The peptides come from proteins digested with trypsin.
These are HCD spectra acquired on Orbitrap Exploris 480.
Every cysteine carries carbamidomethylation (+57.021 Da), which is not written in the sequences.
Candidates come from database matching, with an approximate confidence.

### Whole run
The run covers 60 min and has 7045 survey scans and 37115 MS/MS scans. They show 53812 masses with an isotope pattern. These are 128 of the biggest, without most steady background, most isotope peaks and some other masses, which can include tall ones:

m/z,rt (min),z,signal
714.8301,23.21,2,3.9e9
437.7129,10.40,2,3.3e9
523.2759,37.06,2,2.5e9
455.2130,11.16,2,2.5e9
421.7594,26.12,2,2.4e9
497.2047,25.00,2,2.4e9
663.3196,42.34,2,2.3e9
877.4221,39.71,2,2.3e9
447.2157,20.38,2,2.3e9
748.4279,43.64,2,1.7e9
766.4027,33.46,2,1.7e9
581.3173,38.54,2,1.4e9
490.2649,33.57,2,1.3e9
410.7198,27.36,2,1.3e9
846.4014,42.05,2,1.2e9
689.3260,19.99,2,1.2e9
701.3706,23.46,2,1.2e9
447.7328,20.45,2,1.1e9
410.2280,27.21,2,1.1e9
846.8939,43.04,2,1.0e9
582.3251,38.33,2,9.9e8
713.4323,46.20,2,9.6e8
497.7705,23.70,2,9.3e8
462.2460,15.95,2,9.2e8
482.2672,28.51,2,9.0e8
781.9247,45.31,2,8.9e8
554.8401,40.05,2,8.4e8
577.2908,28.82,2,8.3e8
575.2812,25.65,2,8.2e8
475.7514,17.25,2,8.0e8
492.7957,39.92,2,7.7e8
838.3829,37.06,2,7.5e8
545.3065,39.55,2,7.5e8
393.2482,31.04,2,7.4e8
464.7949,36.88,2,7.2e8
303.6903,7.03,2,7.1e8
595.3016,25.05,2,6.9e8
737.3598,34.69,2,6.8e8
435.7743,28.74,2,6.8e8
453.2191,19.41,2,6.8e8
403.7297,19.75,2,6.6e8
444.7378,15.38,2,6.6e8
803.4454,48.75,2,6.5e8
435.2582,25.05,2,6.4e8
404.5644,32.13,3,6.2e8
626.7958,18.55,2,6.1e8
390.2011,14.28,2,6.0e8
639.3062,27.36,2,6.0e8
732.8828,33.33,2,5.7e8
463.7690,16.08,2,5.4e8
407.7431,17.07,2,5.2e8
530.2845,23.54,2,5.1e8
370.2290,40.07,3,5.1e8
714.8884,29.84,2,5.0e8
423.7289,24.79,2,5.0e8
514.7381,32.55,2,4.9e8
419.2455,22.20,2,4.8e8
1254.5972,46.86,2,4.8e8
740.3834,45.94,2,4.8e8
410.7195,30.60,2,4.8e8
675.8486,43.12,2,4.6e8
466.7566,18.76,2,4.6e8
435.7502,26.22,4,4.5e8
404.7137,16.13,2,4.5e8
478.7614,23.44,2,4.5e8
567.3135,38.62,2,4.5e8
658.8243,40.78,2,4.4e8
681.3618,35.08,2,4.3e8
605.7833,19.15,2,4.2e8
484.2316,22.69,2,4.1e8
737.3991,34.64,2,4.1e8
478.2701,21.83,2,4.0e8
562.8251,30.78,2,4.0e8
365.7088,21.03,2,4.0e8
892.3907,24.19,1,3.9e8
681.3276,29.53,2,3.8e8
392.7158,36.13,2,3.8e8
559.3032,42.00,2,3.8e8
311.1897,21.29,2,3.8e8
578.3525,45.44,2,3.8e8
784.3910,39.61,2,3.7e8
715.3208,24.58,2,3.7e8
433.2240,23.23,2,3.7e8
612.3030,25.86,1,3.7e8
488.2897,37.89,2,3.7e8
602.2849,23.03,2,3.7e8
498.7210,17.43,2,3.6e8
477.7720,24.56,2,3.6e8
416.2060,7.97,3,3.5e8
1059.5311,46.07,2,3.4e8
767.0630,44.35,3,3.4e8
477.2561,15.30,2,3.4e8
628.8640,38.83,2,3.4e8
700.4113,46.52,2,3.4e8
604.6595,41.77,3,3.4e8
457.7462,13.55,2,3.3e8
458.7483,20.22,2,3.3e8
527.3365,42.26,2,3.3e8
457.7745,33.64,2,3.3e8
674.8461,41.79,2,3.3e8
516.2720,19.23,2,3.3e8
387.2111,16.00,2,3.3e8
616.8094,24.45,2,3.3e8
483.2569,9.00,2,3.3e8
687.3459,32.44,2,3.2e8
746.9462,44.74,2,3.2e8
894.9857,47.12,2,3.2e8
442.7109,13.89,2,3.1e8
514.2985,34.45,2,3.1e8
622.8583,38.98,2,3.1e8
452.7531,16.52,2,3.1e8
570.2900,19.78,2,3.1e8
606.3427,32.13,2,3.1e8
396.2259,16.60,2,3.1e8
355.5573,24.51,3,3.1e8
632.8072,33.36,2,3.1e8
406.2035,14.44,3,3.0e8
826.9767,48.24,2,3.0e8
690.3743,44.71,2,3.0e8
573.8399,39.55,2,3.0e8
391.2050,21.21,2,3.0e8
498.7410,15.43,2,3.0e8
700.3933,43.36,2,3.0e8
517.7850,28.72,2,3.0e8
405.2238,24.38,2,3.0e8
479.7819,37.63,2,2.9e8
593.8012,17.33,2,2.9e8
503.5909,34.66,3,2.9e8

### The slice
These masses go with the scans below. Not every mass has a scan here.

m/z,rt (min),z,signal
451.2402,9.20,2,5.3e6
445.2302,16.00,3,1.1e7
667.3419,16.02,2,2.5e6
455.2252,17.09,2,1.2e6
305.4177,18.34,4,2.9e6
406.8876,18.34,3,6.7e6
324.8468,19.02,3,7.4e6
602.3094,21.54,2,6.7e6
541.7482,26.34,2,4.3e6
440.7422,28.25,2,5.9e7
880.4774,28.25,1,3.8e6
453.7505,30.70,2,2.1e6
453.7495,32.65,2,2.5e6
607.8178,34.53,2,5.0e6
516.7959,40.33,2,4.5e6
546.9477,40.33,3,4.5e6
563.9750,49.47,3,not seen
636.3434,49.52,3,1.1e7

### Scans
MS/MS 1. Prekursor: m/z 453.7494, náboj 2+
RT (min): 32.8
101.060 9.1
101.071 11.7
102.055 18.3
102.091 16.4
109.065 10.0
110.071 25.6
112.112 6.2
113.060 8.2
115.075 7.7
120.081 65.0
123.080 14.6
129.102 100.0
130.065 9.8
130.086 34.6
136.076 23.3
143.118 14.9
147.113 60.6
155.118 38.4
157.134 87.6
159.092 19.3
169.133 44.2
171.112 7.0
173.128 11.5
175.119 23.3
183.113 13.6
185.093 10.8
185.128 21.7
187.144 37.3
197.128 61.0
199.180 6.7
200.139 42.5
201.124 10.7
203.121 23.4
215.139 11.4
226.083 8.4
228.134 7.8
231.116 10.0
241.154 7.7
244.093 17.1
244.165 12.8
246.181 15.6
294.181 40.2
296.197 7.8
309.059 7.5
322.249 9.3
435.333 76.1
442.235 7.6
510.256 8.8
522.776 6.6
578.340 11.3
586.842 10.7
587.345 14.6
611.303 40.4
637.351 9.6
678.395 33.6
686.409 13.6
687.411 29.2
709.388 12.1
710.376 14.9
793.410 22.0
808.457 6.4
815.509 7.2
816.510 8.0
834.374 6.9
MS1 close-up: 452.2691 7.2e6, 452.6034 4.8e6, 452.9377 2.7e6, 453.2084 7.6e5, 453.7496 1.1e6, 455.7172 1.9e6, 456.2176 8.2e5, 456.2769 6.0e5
Ion assignments: y1+ +K 147.113, y2+ +F 294.181, y4+ +TD 510.256, y5+ +T 611.303, y6+ +V 710.376, b2+ +[+26.0157]-LG 197.128, b3+ +V 296.197, y1-H2O+ 129.102, y1-NH3+ 130.086, a1+ 112.112, a2+ 169.133, imm. F 120.081
Candidates:
1) [+26.0157]-LGVTTDFK, very low

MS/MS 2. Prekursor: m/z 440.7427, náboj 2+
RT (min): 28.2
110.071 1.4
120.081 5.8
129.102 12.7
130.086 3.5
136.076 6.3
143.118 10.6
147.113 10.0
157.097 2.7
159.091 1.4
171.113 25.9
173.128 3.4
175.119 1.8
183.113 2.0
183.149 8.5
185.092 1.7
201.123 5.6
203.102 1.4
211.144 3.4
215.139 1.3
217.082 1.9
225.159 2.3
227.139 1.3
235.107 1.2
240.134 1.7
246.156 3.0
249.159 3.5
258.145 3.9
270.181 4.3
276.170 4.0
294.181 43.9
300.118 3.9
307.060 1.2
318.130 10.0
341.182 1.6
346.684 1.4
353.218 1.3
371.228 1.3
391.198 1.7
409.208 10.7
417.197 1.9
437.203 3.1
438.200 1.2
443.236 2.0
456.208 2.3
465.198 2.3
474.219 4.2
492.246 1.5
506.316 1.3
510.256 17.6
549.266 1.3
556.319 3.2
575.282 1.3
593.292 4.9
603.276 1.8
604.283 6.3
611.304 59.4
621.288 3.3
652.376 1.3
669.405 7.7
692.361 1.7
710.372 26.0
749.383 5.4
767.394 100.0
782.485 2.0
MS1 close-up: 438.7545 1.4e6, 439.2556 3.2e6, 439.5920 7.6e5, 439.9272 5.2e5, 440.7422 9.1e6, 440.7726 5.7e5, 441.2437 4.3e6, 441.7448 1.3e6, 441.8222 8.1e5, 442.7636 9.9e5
Ion assignments: y1+ +K 147.113, y2+ +F 294.181, y3+ +D 409.208, y4+ +T 510.256, y5+ +T 611.304, y6+ +V 710.372, y7+ +G 767.394, b2+ +LG 171.113, b3+ +V 270.181, b4+ +T 371.228, y1-H2O+ 129.102, y1-NH3+ 130.086, y2-H2O+ 276.170, y3-H2O+ 391.198, y4-H2O+ 492.246, y5-H2O+ 593.292, y6-H2O+ 692.361, y6-H2O++ 346.684, y7-H2O+ 749.383, b4-H2O+ 353.218, a2+ 143.118, internal GV 157.097, internal VT-CO 173.128, internal VT-H2O 183.113, internal TT-H2O 185.092, internal VT 201.123, internal TT 203.102, internal TD 217.082, internal GVT-H2O 240.134, internal GVT 258.145, internal TTD-H2O 300.118, internal TTD 318.130, internal VTTD 417.197, internal TTDF 465.198, imm. F 120.081
Candidates:
1) LGVTTDFK, very high

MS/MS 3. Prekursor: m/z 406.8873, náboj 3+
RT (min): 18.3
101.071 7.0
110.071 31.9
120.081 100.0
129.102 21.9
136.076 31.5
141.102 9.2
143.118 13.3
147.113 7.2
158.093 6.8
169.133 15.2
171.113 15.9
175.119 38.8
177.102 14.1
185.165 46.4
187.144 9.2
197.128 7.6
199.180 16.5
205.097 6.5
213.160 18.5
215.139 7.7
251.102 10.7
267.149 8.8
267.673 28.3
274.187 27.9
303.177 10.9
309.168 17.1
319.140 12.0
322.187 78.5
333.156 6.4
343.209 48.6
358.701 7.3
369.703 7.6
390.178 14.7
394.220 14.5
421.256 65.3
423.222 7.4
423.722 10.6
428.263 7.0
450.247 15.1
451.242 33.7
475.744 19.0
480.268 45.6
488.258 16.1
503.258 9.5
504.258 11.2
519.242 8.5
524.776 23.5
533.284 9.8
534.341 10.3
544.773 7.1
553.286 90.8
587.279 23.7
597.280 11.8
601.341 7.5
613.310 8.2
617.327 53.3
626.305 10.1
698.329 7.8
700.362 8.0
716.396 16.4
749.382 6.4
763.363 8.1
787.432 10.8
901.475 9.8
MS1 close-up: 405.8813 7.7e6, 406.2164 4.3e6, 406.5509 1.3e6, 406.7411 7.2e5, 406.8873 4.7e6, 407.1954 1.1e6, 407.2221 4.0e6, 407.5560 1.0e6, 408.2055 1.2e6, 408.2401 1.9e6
Ion assignments: y1+ +R 175.119, y3+ +PA 343.209, y4+ +H 480.268, y5+ +H 617.327, y5++ 309.168, y6+ +V 716.396, y6++ 358.701, y7+ +A 787.432, y7++ 394.220, y8+ +N 901.475, y8++ 451.242, y9++ +F 524.776, y10++ +G 553.286, b2+ +LG 171.113, b5+ +FNA 503.258, y1-NH3+ 158.093, y10-NH3++ 544.773, a2+ 143.118, internal GF-CO 177.102, internal GF 205.097, internal GFN 319.140, internal FNA 333.156, internal GFNA 390.178, imm. H 110.071, imm. F 120.081
Candidates:
1) LGFNAVHHPAR, very high

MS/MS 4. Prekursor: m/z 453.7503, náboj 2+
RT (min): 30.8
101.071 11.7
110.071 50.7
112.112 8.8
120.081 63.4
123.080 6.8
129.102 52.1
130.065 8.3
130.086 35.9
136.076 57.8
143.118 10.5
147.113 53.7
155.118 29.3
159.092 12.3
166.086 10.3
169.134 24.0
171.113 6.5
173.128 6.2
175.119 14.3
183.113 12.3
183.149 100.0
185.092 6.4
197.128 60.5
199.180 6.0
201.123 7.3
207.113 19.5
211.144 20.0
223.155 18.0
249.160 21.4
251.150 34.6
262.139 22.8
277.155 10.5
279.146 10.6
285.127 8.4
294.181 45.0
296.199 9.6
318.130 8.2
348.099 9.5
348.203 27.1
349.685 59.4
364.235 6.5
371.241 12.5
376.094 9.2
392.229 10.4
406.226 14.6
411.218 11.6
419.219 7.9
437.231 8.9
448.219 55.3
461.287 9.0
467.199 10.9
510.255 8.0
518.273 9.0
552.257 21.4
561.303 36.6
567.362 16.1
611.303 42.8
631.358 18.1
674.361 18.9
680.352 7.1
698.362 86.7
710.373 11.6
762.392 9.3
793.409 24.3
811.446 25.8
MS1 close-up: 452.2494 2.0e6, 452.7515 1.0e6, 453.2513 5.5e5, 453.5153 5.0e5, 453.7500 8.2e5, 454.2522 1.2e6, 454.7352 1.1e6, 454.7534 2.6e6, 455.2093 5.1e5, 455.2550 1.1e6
Ion assignments: y1+ +K 147.113, y2+ +F 294.181, y4+ +TD 510.255, y5+ +T 611.303, y6+ +V 710.373, b2+ +[+26.0157]-LG 197.128, b3+ +V 296.199, y1-H2O+ 129.102, y1-NH3+ 130.086, y2-NH3+ 277.155, a1+ 112.112, a2+ 169.134, internal TTD 318.130, imm. F 120.081
Candidates:
1) [+26.0157]-LGVTTDFK, low

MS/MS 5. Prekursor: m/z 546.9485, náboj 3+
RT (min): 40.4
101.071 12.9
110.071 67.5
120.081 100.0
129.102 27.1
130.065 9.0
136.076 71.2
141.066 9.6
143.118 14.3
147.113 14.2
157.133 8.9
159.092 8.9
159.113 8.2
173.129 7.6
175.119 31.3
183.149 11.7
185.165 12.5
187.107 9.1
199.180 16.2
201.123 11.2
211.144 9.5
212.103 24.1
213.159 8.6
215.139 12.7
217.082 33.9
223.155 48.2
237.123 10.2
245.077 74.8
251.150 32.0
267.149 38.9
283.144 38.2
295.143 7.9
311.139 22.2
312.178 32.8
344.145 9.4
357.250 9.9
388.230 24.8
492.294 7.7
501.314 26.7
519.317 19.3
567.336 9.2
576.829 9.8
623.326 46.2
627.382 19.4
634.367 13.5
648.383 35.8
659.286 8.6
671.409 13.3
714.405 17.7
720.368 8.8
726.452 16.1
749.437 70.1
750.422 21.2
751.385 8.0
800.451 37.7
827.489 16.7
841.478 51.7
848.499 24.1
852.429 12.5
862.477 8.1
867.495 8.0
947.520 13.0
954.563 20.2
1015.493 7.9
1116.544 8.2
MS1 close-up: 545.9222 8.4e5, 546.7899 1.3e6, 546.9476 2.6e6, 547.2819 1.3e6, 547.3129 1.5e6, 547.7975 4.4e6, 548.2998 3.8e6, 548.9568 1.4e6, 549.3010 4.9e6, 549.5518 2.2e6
Ion assignments: y1+ +R 175.119, y2+ +H 312.178, y5+ +PVD 623.326, y6+ +Q 751.385, y7+ +T 852.429, y8+ +Y 1015.493, y9+ +T 1116.544, b2+ +YF 311.139, a2+ 283.144, imm. Q 101.071, imm. H 110.071, imm. F 120.081, imm. Y 136.076
Candidates:
1) YFVLTYTQPVDHR, very high
Probable second peptide in the scan: FFETVNPLK (2+), giving y1+ 147.113, b2+ 295.143, y3+ 357.250, y6+ 671.409, y7+ 800.451, y8+ 947.520

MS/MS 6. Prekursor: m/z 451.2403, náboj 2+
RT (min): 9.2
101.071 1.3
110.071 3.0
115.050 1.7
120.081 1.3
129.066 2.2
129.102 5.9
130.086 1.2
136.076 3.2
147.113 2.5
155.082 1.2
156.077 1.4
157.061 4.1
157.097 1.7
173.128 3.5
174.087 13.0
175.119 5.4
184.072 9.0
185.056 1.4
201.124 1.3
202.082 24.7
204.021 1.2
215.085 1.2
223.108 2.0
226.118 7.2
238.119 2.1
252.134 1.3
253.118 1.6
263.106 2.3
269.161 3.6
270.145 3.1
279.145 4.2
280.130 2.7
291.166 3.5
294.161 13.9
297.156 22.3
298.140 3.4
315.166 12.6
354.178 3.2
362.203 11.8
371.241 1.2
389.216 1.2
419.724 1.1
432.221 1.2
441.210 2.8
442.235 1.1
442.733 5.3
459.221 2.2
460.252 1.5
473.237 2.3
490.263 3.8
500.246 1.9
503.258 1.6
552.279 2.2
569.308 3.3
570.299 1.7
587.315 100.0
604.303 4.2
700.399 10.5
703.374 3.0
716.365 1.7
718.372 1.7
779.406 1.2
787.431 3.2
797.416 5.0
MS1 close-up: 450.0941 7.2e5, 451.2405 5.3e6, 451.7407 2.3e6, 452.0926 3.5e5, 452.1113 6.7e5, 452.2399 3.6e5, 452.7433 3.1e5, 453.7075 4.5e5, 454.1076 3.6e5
Ion assignments: y1+ +K 147.113, y3+ +GS 291.166, y4+ +A 362.203, y5+ +Q 490.263, y6+ +P 587.315, y6++ 294.161, y7+ +I 700.399, y8+ +S 787.431, b2+ +NS 202.082, b3+ +I 315.166, y1-H2O+ 129.102, y1-NH3+ 130.086, y5-NH3+ 473.237, y6-H2O+ 569.308, b2-H2O+ 184.072, b2-NH3+ 185.056, b3-H2O+ 297.156, b3-NH3+ 298.140, a2+ 174.087, prec-H2O++ 442.235, internal AG 129.066, internal SI-CO 173.128, internal SI 201.124, internal PQ 226.118, internal PQAG 354.178, internal PQAGS 441.210, imm. Q 101.071
Candidates:
1) NSIPQAGSK, very high

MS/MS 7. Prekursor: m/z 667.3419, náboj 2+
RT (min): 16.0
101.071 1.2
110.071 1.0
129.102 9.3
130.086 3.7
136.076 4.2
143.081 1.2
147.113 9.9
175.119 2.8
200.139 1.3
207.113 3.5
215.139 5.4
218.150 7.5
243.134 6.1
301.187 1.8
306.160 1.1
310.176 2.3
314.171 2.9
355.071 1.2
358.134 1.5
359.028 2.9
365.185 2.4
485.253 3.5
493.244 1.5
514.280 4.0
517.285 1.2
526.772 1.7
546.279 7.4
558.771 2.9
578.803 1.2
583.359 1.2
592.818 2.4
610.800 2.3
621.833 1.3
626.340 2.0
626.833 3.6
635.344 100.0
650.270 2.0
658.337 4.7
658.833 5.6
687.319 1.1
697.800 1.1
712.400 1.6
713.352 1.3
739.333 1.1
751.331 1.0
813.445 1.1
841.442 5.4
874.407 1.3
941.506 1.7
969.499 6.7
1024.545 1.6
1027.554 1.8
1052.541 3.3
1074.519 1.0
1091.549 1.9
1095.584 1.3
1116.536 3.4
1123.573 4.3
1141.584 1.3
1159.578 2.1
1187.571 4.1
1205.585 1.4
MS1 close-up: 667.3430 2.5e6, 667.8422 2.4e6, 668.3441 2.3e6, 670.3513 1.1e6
Ion assignments: y1+ +K 147.113, y2+ +A 218.150, y3+ +M[+15.9949] 365.185, y4+ +Q 493.244, y6+ +EE 751.331, y9+ +ALR 1091.549, y9++ 546.279, y10++ +E 610.800, b2+ +LE 243.134, b3+ +A 314.171, b5+ +LR 583.359, b6+ +E 712.400, b7+ +E 841.442, b8+ +Q 969.499, b8++ 485.253, b9+ +M[+15.9949] 1116.536, b9++ 558.771, b10+ +A 1187.571, y1-H2O+ 129.102, y1-NH3+ 130.086, y2-H2O+ 200.139, y3-CH4SO+ 301.187, y9-CH4SO+ 1027.554, y9-NH3+ 1074.519, y9-CH4SO++ 514.280, y10-CH4SO++ 578.803, b9-CH4SO+ 1052.541, b10-CH4SO+ 1123.573, a2+ 215.139, a7+ 813.445, a8+ 941.506, a10+ 1159.578, prec-CH4SO++ 635.344, prec-H2O++ 658.337, prec-NH3++ 658.833, imm. Q 101.071
Candidates:
1) LEALREEQM[+15.9949]AK, very high

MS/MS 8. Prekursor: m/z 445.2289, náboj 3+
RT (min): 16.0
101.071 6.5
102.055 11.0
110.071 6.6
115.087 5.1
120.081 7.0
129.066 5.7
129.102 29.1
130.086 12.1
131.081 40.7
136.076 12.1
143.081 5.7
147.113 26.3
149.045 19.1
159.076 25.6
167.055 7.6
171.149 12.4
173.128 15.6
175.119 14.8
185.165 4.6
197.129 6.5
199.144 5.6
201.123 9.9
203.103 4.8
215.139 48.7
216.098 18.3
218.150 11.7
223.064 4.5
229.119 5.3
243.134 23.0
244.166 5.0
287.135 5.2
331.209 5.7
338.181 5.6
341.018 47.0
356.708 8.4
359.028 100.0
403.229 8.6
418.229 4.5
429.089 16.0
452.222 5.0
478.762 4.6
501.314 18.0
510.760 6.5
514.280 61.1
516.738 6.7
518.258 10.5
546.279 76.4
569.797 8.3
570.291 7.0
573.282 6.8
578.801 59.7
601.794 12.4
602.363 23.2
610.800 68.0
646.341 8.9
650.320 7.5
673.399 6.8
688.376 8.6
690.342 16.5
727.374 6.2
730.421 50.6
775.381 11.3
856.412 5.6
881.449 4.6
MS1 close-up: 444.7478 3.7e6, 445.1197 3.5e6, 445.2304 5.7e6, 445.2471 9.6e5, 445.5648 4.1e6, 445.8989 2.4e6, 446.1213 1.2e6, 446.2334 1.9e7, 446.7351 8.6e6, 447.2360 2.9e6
The same neutral mass as scan 7, at another charge and at about the same time. Recurring here: scan 7's b2+, y1+, y2+, y9++ and y10++.
Ion assignments: y1+ +K 147.113, y2+ +A 218.150, y8++ 510.760, y9++ +A 546.279, y10++ +E 610.800, b2+ +LE 243.134, y1-H2O+ 129.102, y1-NH3+ 130.086, y2-NH3+ 201.123, y8-CH4SO++ 478.762, y9-CH4SO++ 514.280, y10-CH4SO++ 578.801, y10-H2O++ 601.794, a2+ 215.139, imm. Q 101.071, imm. E 102.055
Candidates:
1) LEALREEQM[+15.9949]AK, very high

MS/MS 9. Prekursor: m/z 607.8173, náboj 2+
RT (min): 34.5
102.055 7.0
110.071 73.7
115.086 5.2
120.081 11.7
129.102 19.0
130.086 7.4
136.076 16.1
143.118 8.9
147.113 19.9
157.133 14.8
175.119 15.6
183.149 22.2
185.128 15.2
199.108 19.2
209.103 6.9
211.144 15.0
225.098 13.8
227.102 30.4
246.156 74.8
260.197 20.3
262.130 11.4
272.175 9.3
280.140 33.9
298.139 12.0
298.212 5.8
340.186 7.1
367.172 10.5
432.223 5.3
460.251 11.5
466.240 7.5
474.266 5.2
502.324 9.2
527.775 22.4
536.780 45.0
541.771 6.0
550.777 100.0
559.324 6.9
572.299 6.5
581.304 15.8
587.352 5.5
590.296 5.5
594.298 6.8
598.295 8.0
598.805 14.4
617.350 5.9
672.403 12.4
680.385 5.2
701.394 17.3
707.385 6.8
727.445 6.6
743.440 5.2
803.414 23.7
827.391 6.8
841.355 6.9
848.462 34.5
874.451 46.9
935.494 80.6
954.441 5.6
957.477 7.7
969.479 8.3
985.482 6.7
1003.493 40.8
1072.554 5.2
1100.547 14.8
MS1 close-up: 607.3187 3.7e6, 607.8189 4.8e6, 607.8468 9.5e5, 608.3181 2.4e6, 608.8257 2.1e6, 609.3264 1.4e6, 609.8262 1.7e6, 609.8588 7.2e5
Ion assignments: y1+ +R 175.119, y2+ +A 246.156, y4+ +LD 474.266, y5+ +L 587.352, y6+ +N 701.394, y7+ +F 848.462, y8+ +S 935.494, y9+ +H 1072.554, y9++ 536.780, y10++ +A 572.299, b3+ +AAH 280.140, b4+ +S 367.172, b9+ 969.479, y9-H2O++ 527.775, b3-H2O+ 262.130, a2+ 115.086, internal AH 209.103, internal HS 225.098, imm. H 110.071, imm. F 120.081
Candidates:
1) AAHSFNLLDAR, very high

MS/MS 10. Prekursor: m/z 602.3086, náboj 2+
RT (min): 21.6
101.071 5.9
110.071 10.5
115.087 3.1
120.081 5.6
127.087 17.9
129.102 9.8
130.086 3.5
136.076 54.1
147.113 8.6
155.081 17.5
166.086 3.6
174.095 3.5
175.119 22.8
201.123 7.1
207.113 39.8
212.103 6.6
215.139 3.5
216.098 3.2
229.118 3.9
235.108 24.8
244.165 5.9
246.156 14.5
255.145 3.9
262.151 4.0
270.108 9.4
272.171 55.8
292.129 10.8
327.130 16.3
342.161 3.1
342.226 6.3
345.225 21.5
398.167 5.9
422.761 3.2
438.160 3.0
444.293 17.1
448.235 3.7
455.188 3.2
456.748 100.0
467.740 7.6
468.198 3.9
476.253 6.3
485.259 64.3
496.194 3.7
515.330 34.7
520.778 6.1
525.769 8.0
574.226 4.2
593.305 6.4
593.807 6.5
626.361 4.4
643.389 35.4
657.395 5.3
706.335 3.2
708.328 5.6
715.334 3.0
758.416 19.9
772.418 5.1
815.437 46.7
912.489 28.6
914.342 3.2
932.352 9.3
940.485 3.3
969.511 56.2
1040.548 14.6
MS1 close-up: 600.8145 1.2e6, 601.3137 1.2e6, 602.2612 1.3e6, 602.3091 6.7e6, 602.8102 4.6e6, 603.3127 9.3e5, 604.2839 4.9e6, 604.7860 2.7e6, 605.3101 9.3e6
Ion assignments: y1+ +R 175.119, y2+ +A 246.156, y3+ +V 345.225, y4+ +V 444.293, y5+ +A 515.330, y6+ +Q 643.389, y7+ +D 758.416, y8+ +G 815.437, y9+ +P 912.489, y9++ 456.748, y10+ +G 969.511, y10++ 485.259, y11+ +A 1040.548, y11++ 520.778, b2+ +YA 235.108, b3+ +G 292.129, y6-NH3+ 626.361, y9-NH3++ 448.235, y10-H2O++ 476.253, a2+ 207.113, prec-H2O++ 593.305, internal GP-CO 127.087, internal GP 155.081, internal GPG 212.103, internal PGD 270.108, internal GPGD 327.130, internal PGDQ 398.167, imm. Q 101.071, imm. Y 136.076, prec-H2O++ M+1 593.807
Candidates:
1) YAGPGDQAVVAR, very high

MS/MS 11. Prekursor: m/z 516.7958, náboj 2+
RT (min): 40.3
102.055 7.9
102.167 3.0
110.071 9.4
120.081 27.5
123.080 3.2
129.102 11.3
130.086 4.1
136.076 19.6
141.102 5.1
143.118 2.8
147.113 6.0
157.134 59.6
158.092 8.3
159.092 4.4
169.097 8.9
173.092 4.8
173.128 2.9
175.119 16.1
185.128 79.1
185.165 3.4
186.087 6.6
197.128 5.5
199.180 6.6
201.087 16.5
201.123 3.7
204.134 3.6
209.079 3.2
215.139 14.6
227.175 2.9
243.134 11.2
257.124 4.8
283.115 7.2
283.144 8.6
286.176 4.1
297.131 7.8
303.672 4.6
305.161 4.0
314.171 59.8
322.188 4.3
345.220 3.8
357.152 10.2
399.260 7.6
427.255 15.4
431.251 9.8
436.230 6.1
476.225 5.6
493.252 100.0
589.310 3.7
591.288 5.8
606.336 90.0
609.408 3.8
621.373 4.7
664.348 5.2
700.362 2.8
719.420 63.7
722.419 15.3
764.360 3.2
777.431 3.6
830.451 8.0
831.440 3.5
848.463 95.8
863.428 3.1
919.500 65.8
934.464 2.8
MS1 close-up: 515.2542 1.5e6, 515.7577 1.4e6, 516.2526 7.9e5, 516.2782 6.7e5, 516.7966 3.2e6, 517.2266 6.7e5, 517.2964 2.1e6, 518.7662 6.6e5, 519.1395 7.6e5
Ion assignments: y1+ +R 175.119, y2+ +F 322.188, y3+ +N 436.230, y4+ +G 493.252, y5+ +I 606.336, y5++ 303.672, y6+ +L 719.420, y7+ +E 848.463, y8+ +A 919.500, b2+ +IA 185.128, b3+ +E 314.171, b4+ +L 427.255, y1-NH3+ 158.092, y2-NH3+ 305.161, y4-NH3+ 476.225, y5-NH3+ 589.310, y7-H2O+ 830.451, y7-NH3+ 831.440, a2+ 157.134, a3+ 286.176, a4+ 399.260, internal AE-CO 173.092, internal LI-CO 199.180, internal AE 201.087, internal EL-CO 215.139, internal LI 227.175, internal EL 243.134, imm. E 102.055, imm. F 120.081
Candidates:
1) IAELIGNFR, very high

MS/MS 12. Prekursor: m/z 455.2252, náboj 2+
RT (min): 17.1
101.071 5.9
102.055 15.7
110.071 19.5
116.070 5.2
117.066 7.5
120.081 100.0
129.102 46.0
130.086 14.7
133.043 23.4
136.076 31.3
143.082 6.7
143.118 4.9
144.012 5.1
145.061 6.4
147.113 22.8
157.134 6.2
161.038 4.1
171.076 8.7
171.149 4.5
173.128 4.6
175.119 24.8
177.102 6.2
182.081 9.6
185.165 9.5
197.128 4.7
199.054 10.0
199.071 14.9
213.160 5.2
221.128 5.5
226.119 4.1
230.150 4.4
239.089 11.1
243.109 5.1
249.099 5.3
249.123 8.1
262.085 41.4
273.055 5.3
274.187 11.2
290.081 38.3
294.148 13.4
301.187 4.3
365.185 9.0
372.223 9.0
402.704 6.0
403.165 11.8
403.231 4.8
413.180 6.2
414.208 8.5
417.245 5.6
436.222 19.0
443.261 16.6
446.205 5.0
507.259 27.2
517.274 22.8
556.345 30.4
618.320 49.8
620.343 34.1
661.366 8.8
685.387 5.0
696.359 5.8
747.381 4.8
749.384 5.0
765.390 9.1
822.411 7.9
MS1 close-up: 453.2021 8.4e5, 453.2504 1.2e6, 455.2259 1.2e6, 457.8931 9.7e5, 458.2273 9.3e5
Ion assignments: y1+ +R 175.119, y2+ +V 274.187, y3+ +E 403.231, y4+ +N 517.274, y5+ +T 618.320, y6+ +F 765.390, y7+ +G 822.411, b2+ +SG 145.061, y6-H2O+ 747.381, y7-H2O++ 402.704, a2+ 117.066, imm. E 102.055, imm. F 120.081
Candidates:
1) SGFTNEVR, very high
Probable second peptide in the scan: CELAAAM[+15.9949]K (2+), giving y1+ 147.113, b2+ 290.081, y2+ 294.148, y3+ 365.185, b3+ 403.165, y4+ 436.222, y5+ 507.259, y6+ 620.343, y7+ 749.384

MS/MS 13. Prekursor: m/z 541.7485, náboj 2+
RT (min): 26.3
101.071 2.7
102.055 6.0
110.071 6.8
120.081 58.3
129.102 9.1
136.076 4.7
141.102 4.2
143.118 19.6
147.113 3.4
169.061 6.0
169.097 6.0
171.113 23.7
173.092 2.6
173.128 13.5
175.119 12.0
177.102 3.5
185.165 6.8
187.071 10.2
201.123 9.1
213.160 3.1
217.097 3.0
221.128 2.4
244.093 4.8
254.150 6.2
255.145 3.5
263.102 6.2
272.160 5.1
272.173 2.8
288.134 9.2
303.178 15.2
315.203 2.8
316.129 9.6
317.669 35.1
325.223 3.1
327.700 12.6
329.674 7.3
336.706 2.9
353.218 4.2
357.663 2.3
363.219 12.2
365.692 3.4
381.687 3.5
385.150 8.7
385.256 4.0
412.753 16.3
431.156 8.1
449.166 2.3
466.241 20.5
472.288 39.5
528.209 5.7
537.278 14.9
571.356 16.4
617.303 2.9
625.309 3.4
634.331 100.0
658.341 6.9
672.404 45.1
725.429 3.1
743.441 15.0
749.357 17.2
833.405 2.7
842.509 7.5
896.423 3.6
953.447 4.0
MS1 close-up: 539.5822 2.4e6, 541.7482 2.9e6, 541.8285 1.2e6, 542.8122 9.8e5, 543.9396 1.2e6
Ion assignments: y1+ +R 175.119, y3+ +GA 303.178, y4+ +Y 466.241, y5+ +A 537.278, y6+ +P 634.331, y6++ 317.669, y7+ +D 749.357, y8+ +F 896.423, y9+ +G 953.447, b2+ +EG 187.071, b4+ +FD 449.166, y6-NH3+ 617.303, b2-H2O+ 169.061, b3-H2O+ 316.129, b4-H2O+ 431.156, b5-H2O+ 528.209, a1+ 102.055, internal PA-CO 141.102, internal PA 169.097, internal FD 263.102, imm. F 120.081, imm. Y 136.076
Candidates:
1) EGFDPAYGAR, very high

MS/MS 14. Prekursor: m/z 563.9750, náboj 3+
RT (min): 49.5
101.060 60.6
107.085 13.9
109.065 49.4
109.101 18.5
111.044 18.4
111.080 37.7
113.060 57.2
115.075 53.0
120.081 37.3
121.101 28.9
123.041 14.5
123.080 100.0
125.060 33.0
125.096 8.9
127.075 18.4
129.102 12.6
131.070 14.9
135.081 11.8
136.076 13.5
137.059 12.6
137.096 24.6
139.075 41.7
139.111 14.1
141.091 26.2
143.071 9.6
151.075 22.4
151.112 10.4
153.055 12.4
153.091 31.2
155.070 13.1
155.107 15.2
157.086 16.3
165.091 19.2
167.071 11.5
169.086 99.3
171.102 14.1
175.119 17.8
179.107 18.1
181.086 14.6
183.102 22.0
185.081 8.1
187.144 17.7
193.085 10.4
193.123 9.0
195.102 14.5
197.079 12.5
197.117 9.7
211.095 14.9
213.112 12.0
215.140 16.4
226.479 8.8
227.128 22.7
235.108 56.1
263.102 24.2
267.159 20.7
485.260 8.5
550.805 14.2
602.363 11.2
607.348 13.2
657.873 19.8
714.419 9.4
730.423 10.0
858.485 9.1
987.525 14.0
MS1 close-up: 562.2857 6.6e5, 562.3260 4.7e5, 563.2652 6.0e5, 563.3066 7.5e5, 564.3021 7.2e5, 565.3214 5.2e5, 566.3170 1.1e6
Ion assignments: y1+ +R 175.119, y5+ 602.363, y6+ +Q 730.423, y7+ +Q 858.485, y8+ +E 987.525, y9++ +L 550.805, y10++ +L 607.348, y11++ +T 657.873, y12++ +L 714.419, b2+ +DF 263.102, y8-H2O++ 485.260, a2+ 235.108, imm. F 120.081
Candidates:
1) DFLTLLEQQGELKR, very high

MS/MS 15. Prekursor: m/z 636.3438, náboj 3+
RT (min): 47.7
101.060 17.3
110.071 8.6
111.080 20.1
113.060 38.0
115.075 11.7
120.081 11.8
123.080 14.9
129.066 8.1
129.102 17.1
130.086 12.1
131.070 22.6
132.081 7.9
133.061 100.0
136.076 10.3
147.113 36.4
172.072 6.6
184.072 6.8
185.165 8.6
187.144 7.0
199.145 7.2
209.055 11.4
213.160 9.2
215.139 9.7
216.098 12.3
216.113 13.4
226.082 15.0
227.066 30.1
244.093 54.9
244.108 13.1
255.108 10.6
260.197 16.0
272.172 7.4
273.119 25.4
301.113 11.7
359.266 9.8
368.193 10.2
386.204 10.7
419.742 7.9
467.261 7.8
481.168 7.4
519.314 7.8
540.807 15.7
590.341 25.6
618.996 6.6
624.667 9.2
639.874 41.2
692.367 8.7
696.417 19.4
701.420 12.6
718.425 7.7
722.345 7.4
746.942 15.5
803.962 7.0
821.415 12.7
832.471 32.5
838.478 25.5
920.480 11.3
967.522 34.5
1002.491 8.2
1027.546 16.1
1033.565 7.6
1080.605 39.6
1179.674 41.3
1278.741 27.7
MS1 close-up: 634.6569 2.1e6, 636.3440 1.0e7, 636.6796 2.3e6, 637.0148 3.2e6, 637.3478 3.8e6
Ion assignments: y1+ +K 147.113, y2+ +I 260.197, y3+ +V 359.266, y6+ +NLD 701.420, y7+ +H 838.478, y7++ 419.742, y8+ +E 967.522, y9+ +I 1080.605, y9++ 540.807, y10+ +V 1179.674, y10++ 590.341, y11+ +V 1278.741, y11++ 639.874, y12++ +I 696.417, y13++ +T 746.942, y14++ +N 803.962, y15++ +G 832.471, b2+ +DQ 244.093, b3+ +G 301.113, y1-H2O+ 129.102, y1-NH3+ 130.086, b2-H2O+ 226.082, b2-NH3+ 227.066, a2+ 216.098, a3+ 273.119, internal GN 172.072, internal IV-CO 185.165, internal TI-CO 187.144, internal VV 199.145, internal IV 213.160, internal TI 215.139, internal GNTI 386.204, imm. H 110.071
Candidates:
1) DQGNTIVVIEHNLDVIK, very high

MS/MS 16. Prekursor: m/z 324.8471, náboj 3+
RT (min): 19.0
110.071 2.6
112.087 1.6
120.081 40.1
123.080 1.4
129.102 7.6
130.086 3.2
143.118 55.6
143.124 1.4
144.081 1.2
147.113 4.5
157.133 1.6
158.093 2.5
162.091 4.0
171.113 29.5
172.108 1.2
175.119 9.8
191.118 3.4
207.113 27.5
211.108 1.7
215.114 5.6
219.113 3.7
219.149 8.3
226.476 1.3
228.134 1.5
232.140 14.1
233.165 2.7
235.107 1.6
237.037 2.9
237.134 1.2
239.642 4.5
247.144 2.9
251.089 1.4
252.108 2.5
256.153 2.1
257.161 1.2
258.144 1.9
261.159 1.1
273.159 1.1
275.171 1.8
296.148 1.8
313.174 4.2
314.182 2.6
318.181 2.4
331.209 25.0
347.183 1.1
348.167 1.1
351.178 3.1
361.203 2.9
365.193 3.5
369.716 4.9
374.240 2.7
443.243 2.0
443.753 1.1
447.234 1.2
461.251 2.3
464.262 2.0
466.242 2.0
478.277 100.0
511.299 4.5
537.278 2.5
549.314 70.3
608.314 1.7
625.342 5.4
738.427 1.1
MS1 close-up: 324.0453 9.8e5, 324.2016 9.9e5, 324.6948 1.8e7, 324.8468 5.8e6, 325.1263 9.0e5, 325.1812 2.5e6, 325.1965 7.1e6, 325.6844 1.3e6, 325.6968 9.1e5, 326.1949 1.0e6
Ion assignments: y1+ +K 147.113, y2+ +Q 275.171, y3+ +V 374.240, y4+ +H 511.299, y4++ 256.153, y5+ +N 625.342, y5++ 313.174, y6+ +L 738.427, y6++ 369.716, b2+ +SF 235.107, y1-H2O+ 129.102, y1-NH3+ 130.086, y2-H2O+ 257.161, y2-NH3+ 258.144, y5-NH3+ 608.314, y6-NH3++ 361.203, a2+ 207.113, internal NHV 351.178, internal LNH 365.193, internal LNHV 464.262, imm. H 110.071, imm. F 120.081
Candidates:
1) SFLNHVQK, very high

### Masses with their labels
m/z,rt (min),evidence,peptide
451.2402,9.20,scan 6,NSIPQAGSK
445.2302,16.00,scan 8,LEALREEQM[+15.9949]AK
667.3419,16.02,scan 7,LEALREEQM[+15.9949]AK
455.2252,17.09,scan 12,SGFTNEVR
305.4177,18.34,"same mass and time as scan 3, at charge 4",LGFNAVHHPAR
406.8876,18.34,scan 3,LGFNAVHHPAR
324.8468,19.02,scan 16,SFLNHVQK
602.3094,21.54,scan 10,YAGPGDQAVVAR
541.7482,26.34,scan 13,EGFDPAYGAR
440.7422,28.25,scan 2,LGVTTDFK
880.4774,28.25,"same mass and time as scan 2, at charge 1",LGVTTDFK
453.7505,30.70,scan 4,[+26.0157]-LGVTTDFK (only a guess)
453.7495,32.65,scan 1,[+26.0157]-LGVTTDFK (only a guess)
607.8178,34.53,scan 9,AAHSFNLLDAR
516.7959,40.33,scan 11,IAELIGNFR
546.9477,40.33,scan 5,YFVLTYTQPVDHR
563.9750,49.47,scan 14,DFLTLLEQQGELKR
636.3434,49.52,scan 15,DQGNTIVVIEHNLDVIK